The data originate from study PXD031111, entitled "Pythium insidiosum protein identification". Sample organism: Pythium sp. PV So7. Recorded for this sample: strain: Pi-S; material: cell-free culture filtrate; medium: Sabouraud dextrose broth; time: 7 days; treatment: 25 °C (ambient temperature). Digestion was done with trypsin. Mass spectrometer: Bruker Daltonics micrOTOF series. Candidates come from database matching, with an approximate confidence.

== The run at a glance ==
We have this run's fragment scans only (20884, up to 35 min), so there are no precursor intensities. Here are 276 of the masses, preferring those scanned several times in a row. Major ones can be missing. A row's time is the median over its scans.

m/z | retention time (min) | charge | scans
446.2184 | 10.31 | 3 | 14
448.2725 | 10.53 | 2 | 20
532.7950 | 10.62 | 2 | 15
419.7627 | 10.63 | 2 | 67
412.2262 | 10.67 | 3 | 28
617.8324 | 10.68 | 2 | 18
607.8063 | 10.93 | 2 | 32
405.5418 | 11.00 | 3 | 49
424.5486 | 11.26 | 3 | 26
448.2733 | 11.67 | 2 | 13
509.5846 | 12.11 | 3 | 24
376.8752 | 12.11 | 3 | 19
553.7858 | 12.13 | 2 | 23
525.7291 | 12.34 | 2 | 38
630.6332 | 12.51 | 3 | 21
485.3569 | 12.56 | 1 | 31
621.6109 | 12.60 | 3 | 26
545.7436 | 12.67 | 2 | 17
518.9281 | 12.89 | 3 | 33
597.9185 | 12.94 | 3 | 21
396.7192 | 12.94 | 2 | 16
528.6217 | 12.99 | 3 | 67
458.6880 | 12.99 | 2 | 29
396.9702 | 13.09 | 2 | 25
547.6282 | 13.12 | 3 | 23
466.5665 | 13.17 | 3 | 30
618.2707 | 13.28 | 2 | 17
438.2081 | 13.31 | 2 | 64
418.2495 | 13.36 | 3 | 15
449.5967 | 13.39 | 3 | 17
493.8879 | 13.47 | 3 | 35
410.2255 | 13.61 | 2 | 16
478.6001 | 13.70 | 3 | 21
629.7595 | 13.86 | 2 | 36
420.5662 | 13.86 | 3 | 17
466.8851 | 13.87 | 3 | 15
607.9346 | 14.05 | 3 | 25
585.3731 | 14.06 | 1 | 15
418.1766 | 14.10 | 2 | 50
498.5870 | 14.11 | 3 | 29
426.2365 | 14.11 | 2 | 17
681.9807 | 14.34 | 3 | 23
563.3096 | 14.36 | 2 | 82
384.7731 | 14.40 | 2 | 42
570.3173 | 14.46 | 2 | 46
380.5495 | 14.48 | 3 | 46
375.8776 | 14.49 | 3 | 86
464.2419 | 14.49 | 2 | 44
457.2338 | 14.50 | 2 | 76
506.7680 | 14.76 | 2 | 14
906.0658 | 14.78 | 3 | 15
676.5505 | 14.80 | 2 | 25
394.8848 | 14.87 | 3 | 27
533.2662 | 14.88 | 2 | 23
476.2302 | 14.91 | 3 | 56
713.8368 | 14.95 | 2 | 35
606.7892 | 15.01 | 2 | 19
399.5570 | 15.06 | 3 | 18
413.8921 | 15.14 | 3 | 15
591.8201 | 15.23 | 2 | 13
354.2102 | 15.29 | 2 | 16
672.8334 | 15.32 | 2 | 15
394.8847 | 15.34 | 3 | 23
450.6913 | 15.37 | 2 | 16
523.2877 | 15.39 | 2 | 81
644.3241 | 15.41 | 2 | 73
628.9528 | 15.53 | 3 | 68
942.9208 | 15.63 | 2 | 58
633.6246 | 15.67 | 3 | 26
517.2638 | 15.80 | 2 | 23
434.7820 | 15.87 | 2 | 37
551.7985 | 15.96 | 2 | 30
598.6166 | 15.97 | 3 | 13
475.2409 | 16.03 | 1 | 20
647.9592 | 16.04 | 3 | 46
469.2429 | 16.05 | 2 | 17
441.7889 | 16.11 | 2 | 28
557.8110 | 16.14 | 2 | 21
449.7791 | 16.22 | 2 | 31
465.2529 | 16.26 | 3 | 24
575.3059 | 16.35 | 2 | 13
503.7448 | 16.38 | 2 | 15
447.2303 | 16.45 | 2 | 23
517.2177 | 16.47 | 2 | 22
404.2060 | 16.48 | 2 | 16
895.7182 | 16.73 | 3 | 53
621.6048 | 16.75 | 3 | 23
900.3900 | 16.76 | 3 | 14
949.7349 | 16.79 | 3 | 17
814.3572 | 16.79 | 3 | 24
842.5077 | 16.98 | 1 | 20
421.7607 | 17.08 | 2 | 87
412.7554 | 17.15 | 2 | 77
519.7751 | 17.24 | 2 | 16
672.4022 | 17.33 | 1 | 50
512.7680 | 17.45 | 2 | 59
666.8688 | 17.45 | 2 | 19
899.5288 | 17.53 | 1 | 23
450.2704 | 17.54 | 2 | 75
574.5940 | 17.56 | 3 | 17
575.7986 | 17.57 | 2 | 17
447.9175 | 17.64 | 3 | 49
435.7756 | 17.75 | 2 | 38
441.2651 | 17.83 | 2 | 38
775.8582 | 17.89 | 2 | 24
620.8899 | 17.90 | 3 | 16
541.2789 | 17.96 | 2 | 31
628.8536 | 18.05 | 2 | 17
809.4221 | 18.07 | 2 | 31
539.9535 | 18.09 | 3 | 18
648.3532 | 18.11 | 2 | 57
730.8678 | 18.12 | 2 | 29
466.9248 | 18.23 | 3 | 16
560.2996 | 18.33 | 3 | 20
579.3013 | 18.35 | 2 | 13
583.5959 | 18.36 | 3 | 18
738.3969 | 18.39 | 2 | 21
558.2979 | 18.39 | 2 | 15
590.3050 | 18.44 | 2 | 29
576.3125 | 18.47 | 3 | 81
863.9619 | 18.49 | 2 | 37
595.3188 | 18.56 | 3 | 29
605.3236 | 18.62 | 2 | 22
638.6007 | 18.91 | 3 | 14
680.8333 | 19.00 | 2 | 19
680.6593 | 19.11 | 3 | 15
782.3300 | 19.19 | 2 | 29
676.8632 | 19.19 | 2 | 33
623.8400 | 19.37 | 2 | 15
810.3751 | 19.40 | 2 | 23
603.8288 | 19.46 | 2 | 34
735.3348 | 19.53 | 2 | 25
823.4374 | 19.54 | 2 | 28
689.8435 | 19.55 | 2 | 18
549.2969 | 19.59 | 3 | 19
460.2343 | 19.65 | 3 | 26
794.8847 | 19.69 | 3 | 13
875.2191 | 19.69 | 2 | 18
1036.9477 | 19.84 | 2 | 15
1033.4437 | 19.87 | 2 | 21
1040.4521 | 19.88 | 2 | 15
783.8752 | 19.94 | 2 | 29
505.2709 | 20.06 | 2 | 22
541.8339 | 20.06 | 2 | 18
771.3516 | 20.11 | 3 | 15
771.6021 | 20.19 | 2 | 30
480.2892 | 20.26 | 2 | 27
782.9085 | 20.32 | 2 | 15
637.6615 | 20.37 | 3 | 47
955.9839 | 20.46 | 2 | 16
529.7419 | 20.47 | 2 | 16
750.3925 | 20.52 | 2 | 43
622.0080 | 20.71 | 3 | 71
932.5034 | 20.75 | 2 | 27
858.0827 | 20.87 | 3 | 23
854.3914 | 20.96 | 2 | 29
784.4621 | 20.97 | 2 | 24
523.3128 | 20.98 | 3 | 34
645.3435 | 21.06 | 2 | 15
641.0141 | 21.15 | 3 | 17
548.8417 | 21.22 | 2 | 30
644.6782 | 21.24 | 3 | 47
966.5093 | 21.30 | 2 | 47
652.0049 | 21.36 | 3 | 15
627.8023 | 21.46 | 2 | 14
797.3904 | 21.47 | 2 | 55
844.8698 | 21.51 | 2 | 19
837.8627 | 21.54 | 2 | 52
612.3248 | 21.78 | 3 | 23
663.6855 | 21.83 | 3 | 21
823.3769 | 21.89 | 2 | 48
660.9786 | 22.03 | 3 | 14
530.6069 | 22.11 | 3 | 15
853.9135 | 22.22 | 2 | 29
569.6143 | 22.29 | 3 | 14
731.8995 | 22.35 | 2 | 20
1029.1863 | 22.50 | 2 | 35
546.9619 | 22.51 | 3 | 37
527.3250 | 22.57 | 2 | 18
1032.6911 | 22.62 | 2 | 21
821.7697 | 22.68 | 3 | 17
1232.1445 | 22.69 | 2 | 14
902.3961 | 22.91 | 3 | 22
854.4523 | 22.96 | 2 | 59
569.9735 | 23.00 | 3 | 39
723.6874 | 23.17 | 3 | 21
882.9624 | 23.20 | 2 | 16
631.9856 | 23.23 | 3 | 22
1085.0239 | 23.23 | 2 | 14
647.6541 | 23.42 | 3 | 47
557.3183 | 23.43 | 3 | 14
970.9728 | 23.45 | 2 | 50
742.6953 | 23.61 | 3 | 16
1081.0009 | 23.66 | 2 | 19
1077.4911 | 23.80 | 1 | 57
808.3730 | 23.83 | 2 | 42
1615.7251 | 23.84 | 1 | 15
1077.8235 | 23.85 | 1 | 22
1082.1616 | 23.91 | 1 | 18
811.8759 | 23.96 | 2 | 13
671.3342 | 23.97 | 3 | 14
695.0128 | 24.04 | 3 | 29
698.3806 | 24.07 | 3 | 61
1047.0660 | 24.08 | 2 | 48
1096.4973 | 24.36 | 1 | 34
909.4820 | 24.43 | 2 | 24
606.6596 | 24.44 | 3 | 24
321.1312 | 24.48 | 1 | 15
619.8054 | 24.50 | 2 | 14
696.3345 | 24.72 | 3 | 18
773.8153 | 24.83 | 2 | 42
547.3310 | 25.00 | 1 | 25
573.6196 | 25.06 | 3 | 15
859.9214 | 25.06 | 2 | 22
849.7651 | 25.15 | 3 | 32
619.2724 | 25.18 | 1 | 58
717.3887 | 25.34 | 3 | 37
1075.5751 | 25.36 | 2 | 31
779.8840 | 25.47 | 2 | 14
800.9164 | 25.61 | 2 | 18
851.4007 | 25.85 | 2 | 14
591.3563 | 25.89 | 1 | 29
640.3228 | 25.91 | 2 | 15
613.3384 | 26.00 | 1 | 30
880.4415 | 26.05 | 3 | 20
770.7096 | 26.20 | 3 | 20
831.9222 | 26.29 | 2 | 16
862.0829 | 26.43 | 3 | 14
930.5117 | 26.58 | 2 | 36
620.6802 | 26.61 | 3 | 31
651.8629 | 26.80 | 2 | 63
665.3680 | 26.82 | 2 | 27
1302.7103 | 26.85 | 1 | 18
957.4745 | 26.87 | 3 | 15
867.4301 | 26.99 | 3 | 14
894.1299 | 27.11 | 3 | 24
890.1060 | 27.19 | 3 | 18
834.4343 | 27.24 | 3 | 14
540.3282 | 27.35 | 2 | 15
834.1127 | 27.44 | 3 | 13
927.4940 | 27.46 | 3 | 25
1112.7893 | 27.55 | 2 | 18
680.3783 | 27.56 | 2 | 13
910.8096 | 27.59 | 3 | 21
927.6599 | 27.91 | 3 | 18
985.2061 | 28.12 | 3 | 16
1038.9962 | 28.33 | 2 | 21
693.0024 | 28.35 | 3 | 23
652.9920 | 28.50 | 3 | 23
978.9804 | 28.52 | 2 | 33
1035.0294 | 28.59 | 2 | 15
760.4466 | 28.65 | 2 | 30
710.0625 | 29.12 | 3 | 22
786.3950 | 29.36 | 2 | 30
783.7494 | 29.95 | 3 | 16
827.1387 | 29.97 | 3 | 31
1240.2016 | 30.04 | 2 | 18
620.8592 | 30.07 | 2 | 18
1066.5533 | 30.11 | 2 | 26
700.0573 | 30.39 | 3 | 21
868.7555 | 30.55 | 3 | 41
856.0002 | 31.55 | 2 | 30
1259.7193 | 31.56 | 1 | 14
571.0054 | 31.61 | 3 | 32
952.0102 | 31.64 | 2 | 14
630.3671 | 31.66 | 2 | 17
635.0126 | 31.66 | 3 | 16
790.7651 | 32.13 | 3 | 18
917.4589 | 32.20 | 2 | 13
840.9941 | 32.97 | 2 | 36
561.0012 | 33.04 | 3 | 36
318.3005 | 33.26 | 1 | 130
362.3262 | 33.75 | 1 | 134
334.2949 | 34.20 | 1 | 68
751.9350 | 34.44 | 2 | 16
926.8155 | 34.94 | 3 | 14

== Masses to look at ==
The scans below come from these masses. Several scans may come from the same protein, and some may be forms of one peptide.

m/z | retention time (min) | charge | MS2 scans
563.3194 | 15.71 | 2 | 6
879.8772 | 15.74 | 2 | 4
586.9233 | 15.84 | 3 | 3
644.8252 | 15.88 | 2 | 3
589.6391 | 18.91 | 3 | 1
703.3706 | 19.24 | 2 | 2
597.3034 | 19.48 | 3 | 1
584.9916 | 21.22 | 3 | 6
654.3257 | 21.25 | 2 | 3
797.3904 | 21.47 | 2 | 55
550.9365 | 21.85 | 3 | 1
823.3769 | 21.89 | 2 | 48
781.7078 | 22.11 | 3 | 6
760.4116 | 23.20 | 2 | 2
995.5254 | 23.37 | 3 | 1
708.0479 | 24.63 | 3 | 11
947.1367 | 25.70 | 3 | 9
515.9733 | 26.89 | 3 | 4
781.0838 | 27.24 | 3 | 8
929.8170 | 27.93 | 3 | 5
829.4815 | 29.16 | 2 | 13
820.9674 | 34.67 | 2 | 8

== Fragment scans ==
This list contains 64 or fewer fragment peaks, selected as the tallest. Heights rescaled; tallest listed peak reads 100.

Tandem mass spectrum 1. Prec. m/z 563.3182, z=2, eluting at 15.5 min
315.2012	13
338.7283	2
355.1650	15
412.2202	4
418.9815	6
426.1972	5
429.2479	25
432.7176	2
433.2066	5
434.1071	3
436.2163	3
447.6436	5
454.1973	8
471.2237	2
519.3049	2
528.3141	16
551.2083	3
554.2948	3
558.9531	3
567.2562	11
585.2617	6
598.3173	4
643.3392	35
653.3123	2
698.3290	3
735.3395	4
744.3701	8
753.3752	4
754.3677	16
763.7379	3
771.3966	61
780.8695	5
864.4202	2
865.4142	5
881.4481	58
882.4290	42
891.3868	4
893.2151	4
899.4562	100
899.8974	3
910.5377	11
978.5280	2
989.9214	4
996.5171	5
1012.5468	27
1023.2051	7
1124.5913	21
Candidate: LLQQDVNPAK - confident
Source protein: Elicitin-like protein (P43SY_008739, A0AAD5Q5R9, Pythium insidiosum)
Peak labels: 315.2012 -> y3; 412.2202 -> y4-NH3; 426.1972 -> internal DVNP; 429.2479 -> y4; 528.3141 -> y5; 598.3173 -> b5; 643.3392 -> y6; 754.3677 -> y7-NH3; 771.3966 -> y7; 881.4481 -> y8-H2O; 882.4290 -> y8-NH3; 899.4562 -> y8; 1012.5468 -> y9

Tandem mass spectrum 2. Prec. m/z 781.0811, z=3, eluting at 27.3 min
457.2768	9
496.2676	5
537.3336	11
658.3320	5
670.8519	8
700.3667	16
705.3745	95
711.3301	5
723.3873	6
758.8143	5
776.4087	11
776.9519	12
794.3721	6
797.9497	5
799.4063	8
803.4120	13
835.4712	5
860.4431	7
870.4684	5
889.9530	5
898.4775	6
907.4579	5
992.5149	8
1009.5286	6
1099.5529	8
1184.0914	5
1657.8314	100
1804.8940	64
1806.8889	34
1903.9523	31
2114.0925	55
Candidate: GGIPLVFPVFGSAPGFPNHGFAR - unlikely; PSTAQIAVSSRAMGPDATLVRGR - unlikely
Source protein: glucose-6-phosphate 1-epimerase (P43SY_000492, A0AAD5LM83, Pythium insidiosum), if the peptide is right
Peak labels (best match): 537.3336 -> b6; 705.3745 -> y20 3+; 1099.5529 -> y10; 1657.8314 -> y16; 1804.8940 -> y17; 1903.9523 -> y18; 2114.0925 -> y20

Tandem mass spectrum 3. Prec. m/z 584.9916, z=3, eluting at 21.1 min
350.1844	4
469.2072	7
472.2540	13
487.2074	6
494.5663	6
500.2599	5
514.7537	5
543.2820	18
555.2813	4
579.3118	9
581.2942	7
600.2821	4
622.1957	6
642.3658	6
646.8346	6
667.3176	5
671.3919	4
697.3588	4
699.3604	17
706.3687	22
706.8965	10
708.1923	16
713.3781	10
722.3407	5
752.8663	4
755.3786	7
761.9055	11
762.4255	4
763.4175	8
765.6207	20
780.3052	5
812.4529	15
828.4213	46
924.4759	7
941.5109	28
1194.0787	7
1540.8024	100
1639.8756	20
Candidate: LVE[Methyl]TQQVIDAVATHSK - likely
Source protein: Renin receptor-like C-terminal transmembrane spanning segment domain-containing protein (P43SY_001030, A0AAD5LV44, Pythium insidiosum), if the peptide is right
Peak labels: 472.2540 -> y4; 543.2820 -> y5; 579.3118 -> precursor-NH3 3+; 642.3658 -> y6; 699.3604 -> y13 2+; 713.3781 -> b6; 761.9055 -> y14-H2O 2+; 812.4529 -> b7; 828.4213 -> y8; 924.4759 -> y9-NH3; 941.5109 -> y9; 1540.8024 -> y14; 1639.8756 -> y15

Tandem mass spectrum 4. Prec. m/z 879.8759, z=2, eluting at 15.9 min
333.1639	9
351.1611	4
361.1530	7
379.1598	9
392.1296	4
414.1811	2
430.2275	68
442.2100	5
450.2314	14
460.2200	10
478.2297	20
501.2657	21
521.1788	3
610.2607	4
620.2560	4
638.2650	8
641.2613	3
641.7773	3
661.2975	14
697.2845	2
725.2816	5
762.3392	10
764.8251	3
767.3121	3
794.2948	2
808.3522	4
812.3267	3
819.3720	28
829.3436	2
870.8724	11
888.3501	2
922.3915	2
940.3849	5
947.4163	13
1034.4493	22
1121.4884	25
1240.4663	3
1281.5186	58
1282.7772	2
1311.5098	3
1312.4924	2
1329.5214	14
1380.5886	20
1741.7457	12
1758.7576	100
Candidate: GSSFVC[Carbamidomethyl]SSQGTC[Carbamidomethyl]APEGK - confident
Source protein: EGF-like domain-containing protein (P43SY_007673, A0AAD5M4S1, Pythium insidiosum)
Peak labels: 361.1530 -> b4-H2O; 379.1598 -> b4; 430.2275 -> y4; 450.2314 -> a5; 460.2200 -> b5-H2O; 478.2297 -> b5; 501.2657 -> y5; 610.2607 -> a6; 620.2560 -> b6-H2O; 638.2650 -> b6; 641.2613 -> y12 2+; 661.2975 -> y6; 725.2816 -> b7; 762.3392 -> y7; 812.3267 -> b8; 819.3720 -> y8; 870.8724 -> precursor-H2O 2+; 940.3849 -> b9; 947.4163 -> y9; 1034.4493 -> y10; 1121.4884 -> y11; 1240.4663 -> b12-H2O; 1281.5186 -> y12; 1311.5098 -> b13-H2O; 1312.4924 -> b13-NH3; 1329.5214 -> b13; 1380.5886 -> y13

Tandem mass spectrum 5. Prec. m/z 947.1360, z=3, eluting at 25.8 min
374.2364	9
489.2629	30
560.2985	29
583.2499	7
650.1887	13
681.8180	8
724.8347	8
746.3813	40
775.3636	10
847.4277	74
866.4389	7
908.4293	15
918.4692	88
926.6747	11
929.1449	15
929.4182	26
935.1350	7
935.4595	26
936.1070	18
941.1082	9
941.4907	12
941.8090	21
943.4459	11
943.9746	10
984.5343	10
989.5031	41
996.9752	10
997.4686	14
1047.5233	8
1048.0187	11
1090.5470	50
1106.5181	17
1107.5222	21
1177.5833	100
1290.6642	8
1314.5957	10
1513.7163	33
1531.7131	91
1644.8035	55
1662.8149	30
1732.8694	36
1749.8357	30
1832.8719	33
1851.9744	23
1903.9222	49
Candidate: VLSDWDKDFPGTSTISTAATWADQVK - probable
Source protein: S1/P1 nuclease (P43SY_002586, A0AAD5LTQ2, Pythium insidiosum)
Peak labels: 374.2364 -> y3; 489.2629 -> y4; 560.2985 -> y5; 724.8347 -> b13 2+; 746.3813 -> y6; 775.3636 -> b14 2+; 847.4277 -> y7; 918.4692 -> y8; 989.5031 -> y9; 996.9752 -> b19 2+; 997.4686 -> b19 2+ iso1; 1047.5233 -> b20 2+; 1048.0187 -> b20 2+ iso1; 1090.5470 -> y10; 1106.5181 -> b9; 1107.5222 -> b9 iso1; 1177.5833 -> y11; 1290.6642 -> y12; 1531.7131 -> b14-H2O; 1644.8035 -> b15-H2O; 1662.8149 -> b15; 1749.8357 -> b16; 1832.8719 -> b17-H2O; 1903.9222 -> b18-H2O

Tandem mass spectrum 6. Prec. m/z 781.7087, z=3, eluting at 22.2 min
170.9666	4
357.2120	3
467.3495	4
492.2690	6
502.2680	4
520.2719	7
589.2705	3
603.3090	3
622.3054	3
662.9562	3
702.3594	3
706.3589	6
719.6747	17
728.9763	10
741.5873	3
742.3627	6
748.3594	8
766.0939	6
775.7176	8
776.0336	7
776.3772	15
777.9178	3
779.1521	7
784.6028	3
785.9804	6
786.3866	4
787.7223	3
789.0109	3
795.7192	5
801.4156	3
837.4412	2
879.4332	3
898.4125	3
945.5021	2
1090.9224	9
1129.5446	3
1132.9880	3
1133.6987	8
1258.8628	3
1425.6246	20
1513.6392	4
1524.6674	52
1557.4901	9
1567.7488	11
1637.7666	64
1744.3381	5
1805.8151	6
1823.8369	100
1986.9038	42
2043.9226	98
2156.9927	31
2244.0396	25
Candidate: VSIGYWIVNDEDDSKSSDVSK - confident
Source protein: glucan 1,3-beta-glucosidase (P43SY_005850, A0AAD5M9Y9, Pythium insidiosum)
Peak labels: 357.2120 -> b4; 502.2680 -> b5-H2O; 520.2719 -> b5; 622.3054 -> y6; 706.3589 -> b6; 719.6747 -> y19 3+; 776.0336 -> precursor-NH3 3+; 801.4156 -> b7-H2O; 837.4412 -> y8; 1425.6246 -> y13; 1524.6674 -> y14; 1637.7666 -> y15; 1805.8151 -> y16-H2O; 1823.8369 -> y16; 1986.9038 -> y17; 2043.9226 -> y18; 2156.9927 -> y19; 2244.0396 -> y20

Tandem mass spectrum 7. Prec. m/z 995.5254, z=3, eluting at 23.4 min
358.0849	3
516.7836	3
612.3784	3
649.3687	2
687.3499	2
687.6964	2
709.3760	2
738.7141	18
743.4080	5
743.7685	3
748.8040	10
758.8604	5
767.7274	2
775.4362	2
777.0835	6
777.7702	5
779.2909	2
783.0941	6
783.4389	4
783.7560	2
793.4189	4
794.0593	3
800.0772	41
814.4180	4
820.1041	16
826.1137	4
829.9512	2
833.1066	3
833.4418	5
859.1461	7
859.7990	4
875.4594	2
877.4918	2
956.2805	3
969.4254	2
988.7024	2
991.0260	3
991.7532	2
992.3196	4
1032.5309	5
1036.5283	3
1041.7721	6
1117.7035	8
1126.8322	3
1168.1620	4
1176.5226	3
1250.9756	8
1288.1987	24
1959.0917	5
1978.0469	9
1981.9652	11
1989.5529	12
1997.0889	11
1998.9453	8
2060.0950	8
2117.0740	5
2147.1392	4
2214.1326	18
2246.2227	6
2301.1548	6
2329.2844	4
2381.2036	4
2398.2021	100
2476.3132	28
Candidate: unidentified

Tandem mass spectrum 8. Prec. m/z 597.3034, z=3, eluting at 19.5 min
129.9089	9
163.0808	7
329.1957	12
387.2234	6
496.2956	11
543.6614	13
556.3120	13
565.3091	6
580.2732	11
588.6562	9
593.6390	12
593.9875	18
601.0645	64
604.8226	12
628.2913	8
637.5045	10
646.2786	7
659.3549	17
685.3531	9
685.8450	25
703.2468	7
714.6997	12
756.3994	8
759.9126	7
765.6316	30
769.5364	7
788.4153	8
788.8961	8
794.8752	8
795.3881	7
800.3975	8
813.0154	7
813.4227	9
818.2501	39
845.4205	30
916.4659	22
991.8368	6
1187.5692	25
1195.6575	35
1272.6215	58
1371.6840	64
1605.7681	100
Candidate: AISFVGGNQAGEYIHAR - confident
Source protein: methylmalonate-semialdehyde dehydrogenase (CoA acylating) (Poli38472_003469, A0A8K1C6V8, Pythium oligandrum)
Peak labels: 496.2956 -> y4; 628.2913 -> y12-NH3 2+; 659.3549 -> y5; 788.4153 -> y6; 794.8752 -> y15-NH3 2+; 845.4205 -> y7; 916.4659 -> y8; 1272.6215 -> y12; 1371.6840 -> y13; 1605.7681 -> y15

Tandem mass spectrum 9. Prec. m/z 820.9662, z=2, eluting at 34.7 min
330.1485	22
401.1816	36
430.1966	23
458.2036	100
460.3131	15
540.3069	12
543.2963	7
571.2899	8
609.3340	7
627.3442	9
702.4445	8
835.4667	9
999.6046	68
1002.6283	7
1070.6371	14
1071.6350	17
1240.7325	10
Candidate: [Gln->pyro-Glu]-QAFAGLAPTVLESLLK - probable
Source protein: S1/P1 nuclease (P43SY_002586, A0AAD5LTQ2, Pythium insidiosum)
Peak labels: 330.1485 -> b3; 401.1816 -> b4; 458.2036 -> b5; 460.3131 -> y4; 540.3069 -> internal PTVLE; 543.2963 -> a6; 571.2899 -> b6; 702.4445 -> y6; 999.6046 -> y9; 1070.6371 -> y10; 1071.6350 -> y10 iso1; 1240.7325 -> y12

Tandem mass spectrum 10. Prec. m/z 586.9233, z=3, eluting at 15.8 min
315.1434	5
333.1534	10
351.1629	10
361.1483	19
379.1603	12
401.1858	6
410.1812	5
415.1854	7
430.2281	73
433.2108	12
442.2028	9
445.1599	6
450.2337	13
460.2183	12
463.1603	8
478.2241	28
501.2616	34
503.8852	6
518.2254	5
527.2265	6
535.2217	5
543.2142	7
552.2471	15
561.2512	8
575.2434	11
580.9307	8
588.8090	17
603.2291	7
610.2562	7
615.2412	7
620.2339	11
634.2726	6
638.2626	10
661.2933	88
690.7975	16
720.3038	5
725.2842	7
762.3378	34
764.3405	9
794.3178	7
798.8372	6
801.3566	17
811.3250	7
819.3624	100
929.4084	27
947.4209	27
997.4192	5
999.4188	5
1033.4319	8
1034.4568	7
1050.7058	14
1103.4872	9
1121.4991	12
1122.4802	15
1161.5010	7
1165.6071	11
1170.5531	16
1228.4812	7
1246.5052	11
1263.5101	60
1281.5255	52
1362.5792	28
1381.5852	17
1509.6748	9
The same neutral mass as scan 4, in a different charge state and at about the same time. The peaks in common include that scan's y5, y6, y7, y8, y9, y10, y11 and y12.
Candidate: GSSFVC[Carbamidomethyl]SSQGTC[Carbamidomethyl]APEGK - confident
Source protein: EGF-like domain-containing protein (P43SY_007673, A0AAD5M4S1, Pythium insidiosum)
Peak labels: 351.1629 -> a4; 361.1483 -> b4-H2O; 379.1603 -> b4; 401.1858 -> y8-H2O 2+; 410.1812 -> y8 2+; 430.2281 -> y4; 450.2337 -> a5; 460.2183 -> b5-H2O; 463.1603 -> internal C[Carbamidomethyl]SSQ; 478.2241 -> b5; 501.2616 -> y5; 552.2471 -> y11-H2O 2+; 561.2512 -> y11 2+; 638.2626 -> b6; 661.2933 -> y6; 690.7975 -> y13 2+; 725.2842 -> b7; 762.3378 -> y7; 764.3405 -> y14 2+; 794.3178 -> b8-H2O; 798.8372 -> y15-H2O 2+; 801.3566 -> y8-H2O; 819.3624 -> y8; 929.4084 -> y9-H2O; 947.4209 -> y9; 997.4192 -> b10; 1034.4568 -> y10; 1103.4872 -> y11-H2O; 1121.4991 -> y11; 1263.5101 -> y12-H2O; 1281.5255 -> y12; 1362.5792 -> y13-H2O; 1509.6748 -> y14-H2O

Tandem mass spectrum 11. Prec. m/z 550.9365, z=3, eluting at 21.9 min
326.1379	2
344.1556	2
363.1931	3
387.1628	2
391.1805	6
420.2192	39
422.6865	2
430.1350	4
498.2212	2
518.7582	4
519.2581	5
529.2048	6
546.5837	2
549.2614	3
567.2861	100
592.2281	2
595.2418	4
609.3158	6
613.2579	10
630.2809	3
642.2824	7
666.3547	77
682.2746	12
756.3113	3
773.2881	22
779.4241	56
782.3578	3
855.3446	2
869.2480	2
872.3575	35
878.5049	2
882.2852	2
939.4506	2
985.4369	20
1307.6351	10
Candidate: [Carbamidomethyl]-ATNPGDC[Carbamidomethyl]VLVFGDTK - likely
Source protein: Elicitin (P43SY_010667, A0AAD5LRH5, Pythium insidiosum), if the peptide is right
Peak labels: 344.1556 -> b3; 363.1931 -> y3; 498.2212 -> b5; 529.2048 -> internal PGDC[Carbamidomethyl]V; 549.2614 -> y5-H2O; 567.2861 -> y5; 595.2418 -> b6-H2O; 613.2579 -> b6; 666.3547 -> y6; 773.2881 -> b7; 779.4241 -> y7; 855.3446 -> b8-NH3; 872.3575 -> b8; 878.5049 -> y8; 985.4369 -> b9; 1307.6351 -> y12

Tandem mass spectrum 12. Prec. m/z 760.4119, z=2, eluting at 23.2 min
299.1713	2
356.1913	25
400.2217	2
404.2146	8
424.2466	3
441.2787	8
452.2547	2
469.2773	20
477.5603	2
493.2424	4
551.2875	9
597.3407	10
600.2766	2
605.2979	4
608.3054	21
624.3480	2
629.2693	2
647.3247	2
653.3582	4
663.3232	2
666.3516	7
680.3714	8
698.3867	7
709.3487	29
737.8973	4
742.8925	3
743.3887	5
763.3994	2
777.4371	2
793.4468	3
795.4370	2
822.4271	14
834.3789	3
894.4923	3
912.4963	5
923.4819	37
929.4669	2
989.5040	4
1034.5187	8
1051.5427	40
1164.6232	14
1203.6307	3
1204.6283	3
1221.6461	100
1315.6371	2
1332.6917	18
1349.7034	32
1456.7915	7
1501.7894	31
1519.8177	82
Candidate: not identified

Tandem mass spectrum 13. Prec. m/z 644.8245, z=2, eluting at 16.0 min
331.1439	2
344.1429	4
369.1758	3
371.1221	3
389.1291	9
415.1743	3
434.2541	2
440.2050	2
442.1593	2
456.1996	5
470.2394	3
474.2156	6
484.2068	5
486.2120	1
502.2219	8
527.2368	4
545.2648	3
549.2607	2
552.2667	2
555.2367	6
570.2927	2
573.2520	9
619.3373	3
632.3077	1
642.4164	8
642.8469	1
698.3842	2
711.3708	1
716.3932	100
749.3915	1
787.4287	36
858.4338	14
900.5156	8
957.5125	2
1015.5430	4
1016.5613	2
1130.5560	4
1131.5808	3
Candidate: SADDLAPGQSVTK - confident
Source protein: TRASH domain-containing protein (P43SY_000639, A0AAD5QCA2, Pythium insidiosum)
Peak labels: 344.1429 -> internal DDL; 371.1221 -> b4-H2O; 389.1291 -> b4; 434.2541 -> y4; 474.2156 -> a5; 484.2068 -> b5-H2O; 502.2219 -> b5; 555.2367 -> b6-H2O; 573.2520 -> b6; 619.3373 -> y6; 698.3842 -> y7-H2O; 716.3932 -> y7; 787.4287 -> y8; 900.5156 -> y9; 1015.5430 -> y10; 1130.5560 -> y11

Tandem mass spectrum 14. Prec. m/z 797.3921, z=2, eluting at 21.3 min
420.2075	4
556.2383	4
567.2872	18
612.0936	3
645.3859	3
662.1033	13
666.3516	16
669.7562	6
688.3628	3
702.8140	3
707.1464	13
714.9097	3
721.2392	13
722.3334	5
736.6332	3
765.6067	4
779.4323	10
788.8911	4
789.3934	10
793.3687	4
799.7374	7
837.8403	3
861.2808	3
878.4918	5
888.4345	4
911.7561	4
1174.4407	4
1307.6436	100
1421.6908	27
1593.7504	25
Candidate: ATNPGDC[Carbamidomethyl]VLVFGDTK - confident
Source protein: Elicitin (P43SY_010667, A0AAD5LRH5, Pythium insidiosum)
Peak labels: 420.2075 -> y4; 556.2383 -> b6; 567.2872 -> y5; 666.3516 -> y6; 702.8140 -> y13-NH3 2+; 779.4323 -> y7; 878.4918 -> y8; 1307.6436 -> y12; 1421.6908 -> y13

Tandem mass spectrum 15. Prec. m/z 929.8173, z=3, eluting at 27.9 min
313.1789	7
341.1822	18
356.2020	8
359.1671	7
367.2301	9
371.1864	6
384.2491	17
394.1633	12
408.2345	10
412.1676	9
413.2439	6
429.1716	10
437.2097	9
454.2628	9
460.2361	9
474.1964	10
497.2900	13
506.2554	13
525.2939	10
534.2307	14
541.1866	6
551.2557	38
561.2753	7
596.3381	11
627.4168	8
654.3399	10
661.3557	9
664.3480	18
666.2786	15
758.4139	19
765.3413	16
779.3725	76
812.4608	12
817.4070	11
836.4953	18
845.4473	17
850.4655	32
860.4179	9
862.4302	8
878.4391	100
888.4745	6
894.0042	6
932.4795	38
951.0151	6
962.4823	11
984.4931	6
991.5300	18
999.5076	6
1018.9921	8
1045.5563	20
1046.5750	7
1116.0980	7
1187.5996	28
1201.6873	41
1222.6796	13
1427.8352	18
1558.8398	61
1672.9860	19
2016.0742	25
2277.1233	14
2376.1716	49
Candidate: AADLLEKIEDGLSSDLLAFEAKYFK picked at isotope +1 - possible
Source protein: Protein disulfide-isomerase (P43SY_001307, A0AAD5QAS2, Pythium insidiosum), if the peptide is right
Peak labels: 371.1864 -> b4; 664.3480 -> y11-NH3 2+; 779.3725 -> b15 2+; 836.4953 -> b8-H2O; 932.4795 -> y7

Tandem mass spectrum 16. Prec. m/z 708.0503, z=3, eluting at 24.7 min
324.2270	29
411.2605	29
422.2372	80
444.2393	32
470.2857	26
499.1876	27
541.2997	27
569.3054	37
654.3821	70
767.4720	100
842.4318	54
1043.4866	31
Candidate: DIKSPIIIQASN[Deamidated]GGSAFFAGK - probable; DIKSPIIIQASNGGSAFFAGK picked at isotope +1 - unlikely
Source protein: fructose-bisphosphate aldolase (P43SY_000986, A0AAD5M1U4, Pythium insidiosum)
Peak labels (best match): 324.2270 -> internal PII; 411.2605 -> internal SPII; 422.2372 -> y4; 444.2393 -> b4; 541.2997 -> b5; 569.3054 -> y5; 654.3821 -> b6; 767.4720 -> b7; 842.4318 -> b17-NH3 2+; 1043.4866 -> y11

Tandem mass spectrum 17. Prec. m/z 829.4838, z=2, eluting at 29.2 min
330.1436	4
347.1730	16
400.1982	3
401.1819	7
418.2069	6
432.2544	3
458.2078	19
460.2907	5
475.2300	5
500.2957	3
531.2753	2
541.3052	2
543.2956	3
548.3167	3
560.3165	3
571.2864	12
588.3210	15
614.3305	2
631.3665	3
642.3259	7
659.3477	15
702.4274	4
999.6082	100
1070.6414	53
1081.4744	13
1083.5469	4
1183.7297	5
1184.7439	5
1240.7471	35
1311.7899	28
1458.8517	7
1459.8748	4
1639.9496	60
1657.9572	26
Compared with scan 9, the neutral mass is about 17.04 Da heavier. Shared peaks include that scan's y9, y10 and y12. Shifted by that mass: scan 9's b4 to 418.2069, b5 to 475.2300, b6 to 588.3210.
Candidate: QAFAGLAPTVLESLLK - probable
Source protein: S1/P1 nuclease (P43SY_002586, A0AAD5LTQ2, Pythium insidiosum)
Peak labels: 330.1436 -> b3-NH3; 347.1730 -> b3; 400.1982 -> b4-H2O; 401.1819 -> b4-NH3; 418.2069 -> b4; 458.2078 -> b5-NH3; 475.2300 -> b5; 560.3165 -> a6; 571.2864 -> b6-NH3; 588.3210 -> b6; 642.3259 -> b7-NH3; 659.3477 -> b7; 999.6082 -> y9; 1070.6414 -> y10; 1183.7297 -> y11; 1240.7471 -> y12; 1311.7899 -> y13; 1458.8517 -> y14; 1657.9572 -> precursor

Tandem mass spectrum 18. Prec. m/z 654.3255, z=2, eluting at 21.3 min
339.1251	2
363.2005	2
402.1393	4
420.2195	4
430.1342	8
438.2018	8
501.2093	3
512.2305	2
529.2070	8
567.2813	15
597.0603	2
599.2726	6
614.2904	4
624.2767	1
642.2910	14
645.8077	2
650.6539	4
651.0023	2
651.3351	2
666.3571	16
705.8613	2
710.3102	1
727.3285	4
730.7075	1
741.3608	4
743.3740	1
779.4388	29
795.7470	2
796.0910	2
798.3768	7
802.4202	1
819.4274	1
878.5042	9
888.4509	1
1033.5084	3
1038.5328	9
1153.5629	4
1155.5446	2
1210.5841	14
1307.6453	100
Candidate: PGDC[Carbamidomethyl]VLVFGSTR - confident
Source protein: a variant or close relative of Elicitin (P43SY_010667, A0AAD5LRH5, Pythium insidiosum)
Peak labels: 363.2005 -> y3; 420.2195 -> y4; 430.1342 -> b4; 501.2093 -> a5; 529.2070 -> b5; 567.2813 -> y5; 614.2904 -> a6; 624.2767 -> b6-H2O; 642.2910 -> b6; 645.8077 -> precursor-NH3 2+; 666.3571 -> y6; 741.3608 -> b7; 779.4388 -> y7; 878.5042 -> y8; 1038.5328 -> y9; 1153.5629 -> y10; 1210.5841 -> y11; 1307.6453 -> precursor

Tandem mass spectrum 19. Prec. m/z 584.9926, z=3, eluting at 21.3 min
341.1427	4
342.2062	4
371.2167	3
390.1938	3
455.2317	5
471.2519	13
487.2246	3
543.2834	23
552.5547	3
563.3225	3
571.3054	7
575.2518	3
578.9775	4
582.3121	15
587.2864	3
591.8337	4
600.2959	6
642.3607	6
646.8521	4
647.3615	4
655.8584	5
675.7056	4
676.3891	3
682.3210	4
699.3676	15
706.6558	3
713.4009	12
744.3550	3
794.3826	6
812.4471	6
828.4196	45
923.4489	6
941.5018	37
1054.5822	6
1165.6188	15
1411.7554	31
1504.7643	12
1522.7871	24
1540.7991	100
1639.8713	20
Candidate: no peptide assigned

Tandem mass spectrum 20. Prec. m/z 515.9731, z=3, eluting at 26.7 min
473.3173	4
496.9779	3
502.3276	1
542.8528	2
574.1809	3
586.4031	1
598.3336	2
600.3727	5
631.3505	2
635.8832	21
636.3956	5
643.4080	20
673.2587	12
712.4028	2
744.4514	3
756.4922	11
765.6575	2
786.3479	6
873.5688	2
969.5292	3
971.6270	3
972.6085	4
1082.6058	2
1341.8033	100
Candidate: GFAADIVKLEEILK - confident
Source protein: Transaldolase (P43SY_006196, A0AAD5LJ04, Pythium insidiosum)
Peak labels: 502.3276 -> y4; 542.8528 -> y9 2+; 600.3727 -> y10 2+; 635.8832 -> y11 2+; 744.4514 -> y6; 971.6270 -> y8; 1341.8033 -> y12

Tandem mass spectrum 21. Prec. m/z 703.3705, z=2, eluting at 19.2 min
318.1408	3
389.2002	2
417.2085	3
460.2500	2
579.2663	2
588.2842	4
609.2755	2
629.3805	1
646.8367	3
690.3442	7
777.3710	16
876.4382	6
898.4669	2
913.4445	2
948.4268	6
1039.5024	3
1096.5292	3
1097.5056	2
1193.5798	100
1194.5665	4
Candidate: IVPGYVSTEVDAR - confident
Source protein: Transaldolase (P43SY_006196, A0AAD5LJ04, Pythium insidiosum)
Peak labels: 460.2500 -> y4; 588.2842 -> y11-H2O 2+; 646.8367 -> y12 2+; 690.3442 -> y6; 777.3710 -> y7; 876.4382 -> y8; 1039.5024 -> y9; 1096.5292 -> y10; 1193.5798 -> y11

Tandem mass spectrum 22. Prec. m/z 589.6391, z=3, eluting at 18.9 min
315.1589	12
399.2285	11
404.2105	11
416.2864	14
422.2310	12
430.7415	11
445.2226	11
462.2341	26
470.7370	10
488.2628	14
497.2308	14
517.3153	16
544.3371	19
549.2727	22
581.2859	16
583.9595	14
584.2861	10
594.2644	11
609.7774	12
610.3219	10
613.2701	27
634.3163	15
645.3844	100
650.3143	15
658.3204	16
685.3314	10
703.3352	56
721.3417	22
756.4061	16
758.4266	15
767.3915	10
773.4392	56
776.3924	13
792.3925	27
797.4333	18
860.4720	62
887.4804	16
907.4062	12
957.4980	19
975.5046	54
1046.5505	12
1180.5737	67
Candidate: SQVFSTAADSQTQVGIK - confident
Source protein: Chaperone dnaK (P43SY_001684, A0AAD5LJM4, Pythium insidiosum)
Peak labels: 315.1589 -> b3; 416.2864 -> y4; 422.2310 -> y8-NH3 2+; 430.7415 -> y8 2+; 462.2341 -> b4; 488.2628 -> y9 2+; 544.3371 -> y5; 549.2727 -> b5; 583.9595 -> precursor-NH3 3+; 645.3844 -> y6; 650.3143 -> b6; 703.3352 -> b7-H2O; 721.3417 -> b7; 756.4061 -> y7-NH3; 767.3915 -> y15-H2O 2+; 773.4392 -> y7; 776.3924 -> y15 2+; 792.3925 -> b8; 860.4720 -> y8; 907.4062 -> b9; 957.4980 -> y9-H2O; 975.5046 -> y9; 1046.5505 -> y10

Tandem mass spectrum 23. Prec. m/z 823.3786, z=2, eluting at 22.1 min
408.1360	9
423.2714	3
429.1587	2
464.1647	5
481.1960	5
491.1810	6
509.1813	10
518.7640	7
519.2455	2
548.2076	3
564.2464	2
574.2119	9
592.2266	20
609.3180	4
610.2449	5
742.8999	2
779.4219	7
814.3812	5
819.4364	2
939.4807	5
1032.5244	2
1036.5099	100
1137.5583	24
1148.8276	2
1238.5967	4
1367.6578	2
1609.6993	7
Candidate: YDETTPC[Carbamidomethyl]GLGEYLK - probable
Source protein: Elicitin (P43SY_010667, A0AAD5LRH5, Pythium insidiosum)
Peak labels: 408.1360 -> b3; 491.1810 -> b4-H2O; 509.1813 -> b4; 518.7640 -> y9 2+; 592.2266 -> b5-H2O; 609.3180 -> y5; 610.2449 -> b5; 779.4219 -> y7; 814.3812 -> precursor-H2O 2+; 1036.5099 -> y9; 1137.5583 -> y10; 1238.5967 -> y11; 1367.6578 -> y12

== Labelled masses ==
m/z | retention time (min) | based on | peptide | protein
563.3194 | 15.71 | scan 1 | LLQQDVNPAK | Elicitin-like protein (A0AAD5Q5R9)
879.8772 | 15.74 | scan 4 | GSSFVC[Carbamidomethyl]SSQGTC[Carbamidomethyl]APEGK | EGF-like domain-containing protein (A0AAD5M4S1)
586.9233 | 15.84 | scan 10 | GSSFVC[Carbamidomethyl]SSQGTC[Carbamidomethyl]APEGK | EGF-like domain-containing protein (A0AAD5M4S1)
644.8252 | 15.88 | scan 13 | SADDLAPGQSVTK | TRASH domain-containing protein (A0AAD5QCA2)
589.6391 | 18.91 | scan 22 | SQVFSTAADSQTQVGIK | Chaperone dnaK (A0AAD5LJM4)
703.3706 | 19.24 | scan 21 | IVPGYVSTEVDAR | Transaldolase (A0AAD5LJ04)
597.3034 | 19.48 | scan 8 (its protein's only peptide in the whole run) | AISFVGGNQAGEYIHAR | methylmalonate-semialdehyde dehydrogenase (CoA acylating) (A0A8K1C6V8) (rests on one peptide)
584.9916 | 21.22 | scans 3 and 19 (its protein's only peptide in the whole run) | LVE[Methyl]TQQVIDAVATHSK (uncertain) | Renin receptor-like C-terminal transmembrane spanning segment domain-containing protein (A0AAD5LV44), if the peptide is right (rests on one peptide)
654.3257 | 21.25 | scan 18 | PGDC[Carbamidomethyl]VLVFGSTR | a variant or close relative of Elicitin (A0AAD5LRH5)
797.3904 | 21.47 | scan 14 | ATNPGDC[Carbamidomethyl]VLVFGDTK | Elicitin (A0AAD5LRH5)
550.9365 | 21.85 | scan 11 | [Carbamidomethyl]-ATNPGDC[Carbamidomethyl]VLVFGDTK (uncertain) | Elicitin (A0AAD5LRH5), if the peptide is right
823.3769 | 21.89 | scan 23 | YDETTPC[Carbamidomethyl]GLGEYLK | Elicitin (A0AAD5LRH5)
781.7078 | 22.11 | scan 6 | VSIGYWIVNDEDDSKSSDVSK | glucan 1,3-beta-glucosidase (A0AAD5M9Y9)
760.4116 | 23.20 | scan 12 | unknown | -
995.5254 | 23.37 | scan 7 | unknown | -
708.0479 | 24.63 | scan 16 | DIKSPIIIQASN[Deamidated]GGSAFFAGK | fructose-bisphosphate aldolase (A0AAD5M1U4)
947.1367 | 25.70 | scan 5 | VLSDWDKDFPGTSTISTAATWADQVK | S1/P1 nuclease (A0AAD5LTQ2)
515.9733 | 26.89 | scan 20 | GFAADIVKLEEILK | Transaldolase (A0AAD5LJ04)
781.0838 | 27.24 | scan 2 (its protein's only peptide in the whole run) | GGIPLVFPVFGSAPGFPNHGFAR (only a guess) | glucose-6-phosphate 1-epimerase (A0AAD5LM83), if the peptide is right (rests on one peptide)
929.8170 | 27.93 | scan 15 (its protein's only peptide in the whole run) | AADLLEKIEDGLSSDLLAFEAKYFK picked at isotope +1 (uncertain) | Protein disulfide-isomerase (A0AAD5QAS2), if the peptide is right (rests on one peptide)
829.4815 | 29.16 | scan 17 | QAFAGLAPTVLESLLK | S1/P1 nuclease (A0AAD5LTQ2)
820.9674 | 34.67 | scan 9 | [Gln->pyro-Glu]-QAFAGLAPTVLESLLK | S1/P1 nuclease (A0AAD5LTQ2)

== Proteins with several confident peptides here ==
- Scans 5, 9 and 17: 2 peptides of S1/P1 nuclease (P43SY_002586, A0AAD5LTQ2, Pythium insidiosum). These scans cover residues 51-76 and 122-137 of its 336 residues.
- Scans 14, 18 and 23: 3 peptides of Elicitin (P43SY_010667, A0AAD5LRH5, Pythium insidiosum) or of its close relatives. Scan 11 may belong here too.
- Scans 20 and 21: 2 peptides of Transaldolase (P43SY_006196, A0AAD5LJ04, Pythium insidiosum). These scans cover residues 100-112 and 316-329 of its 334 residues.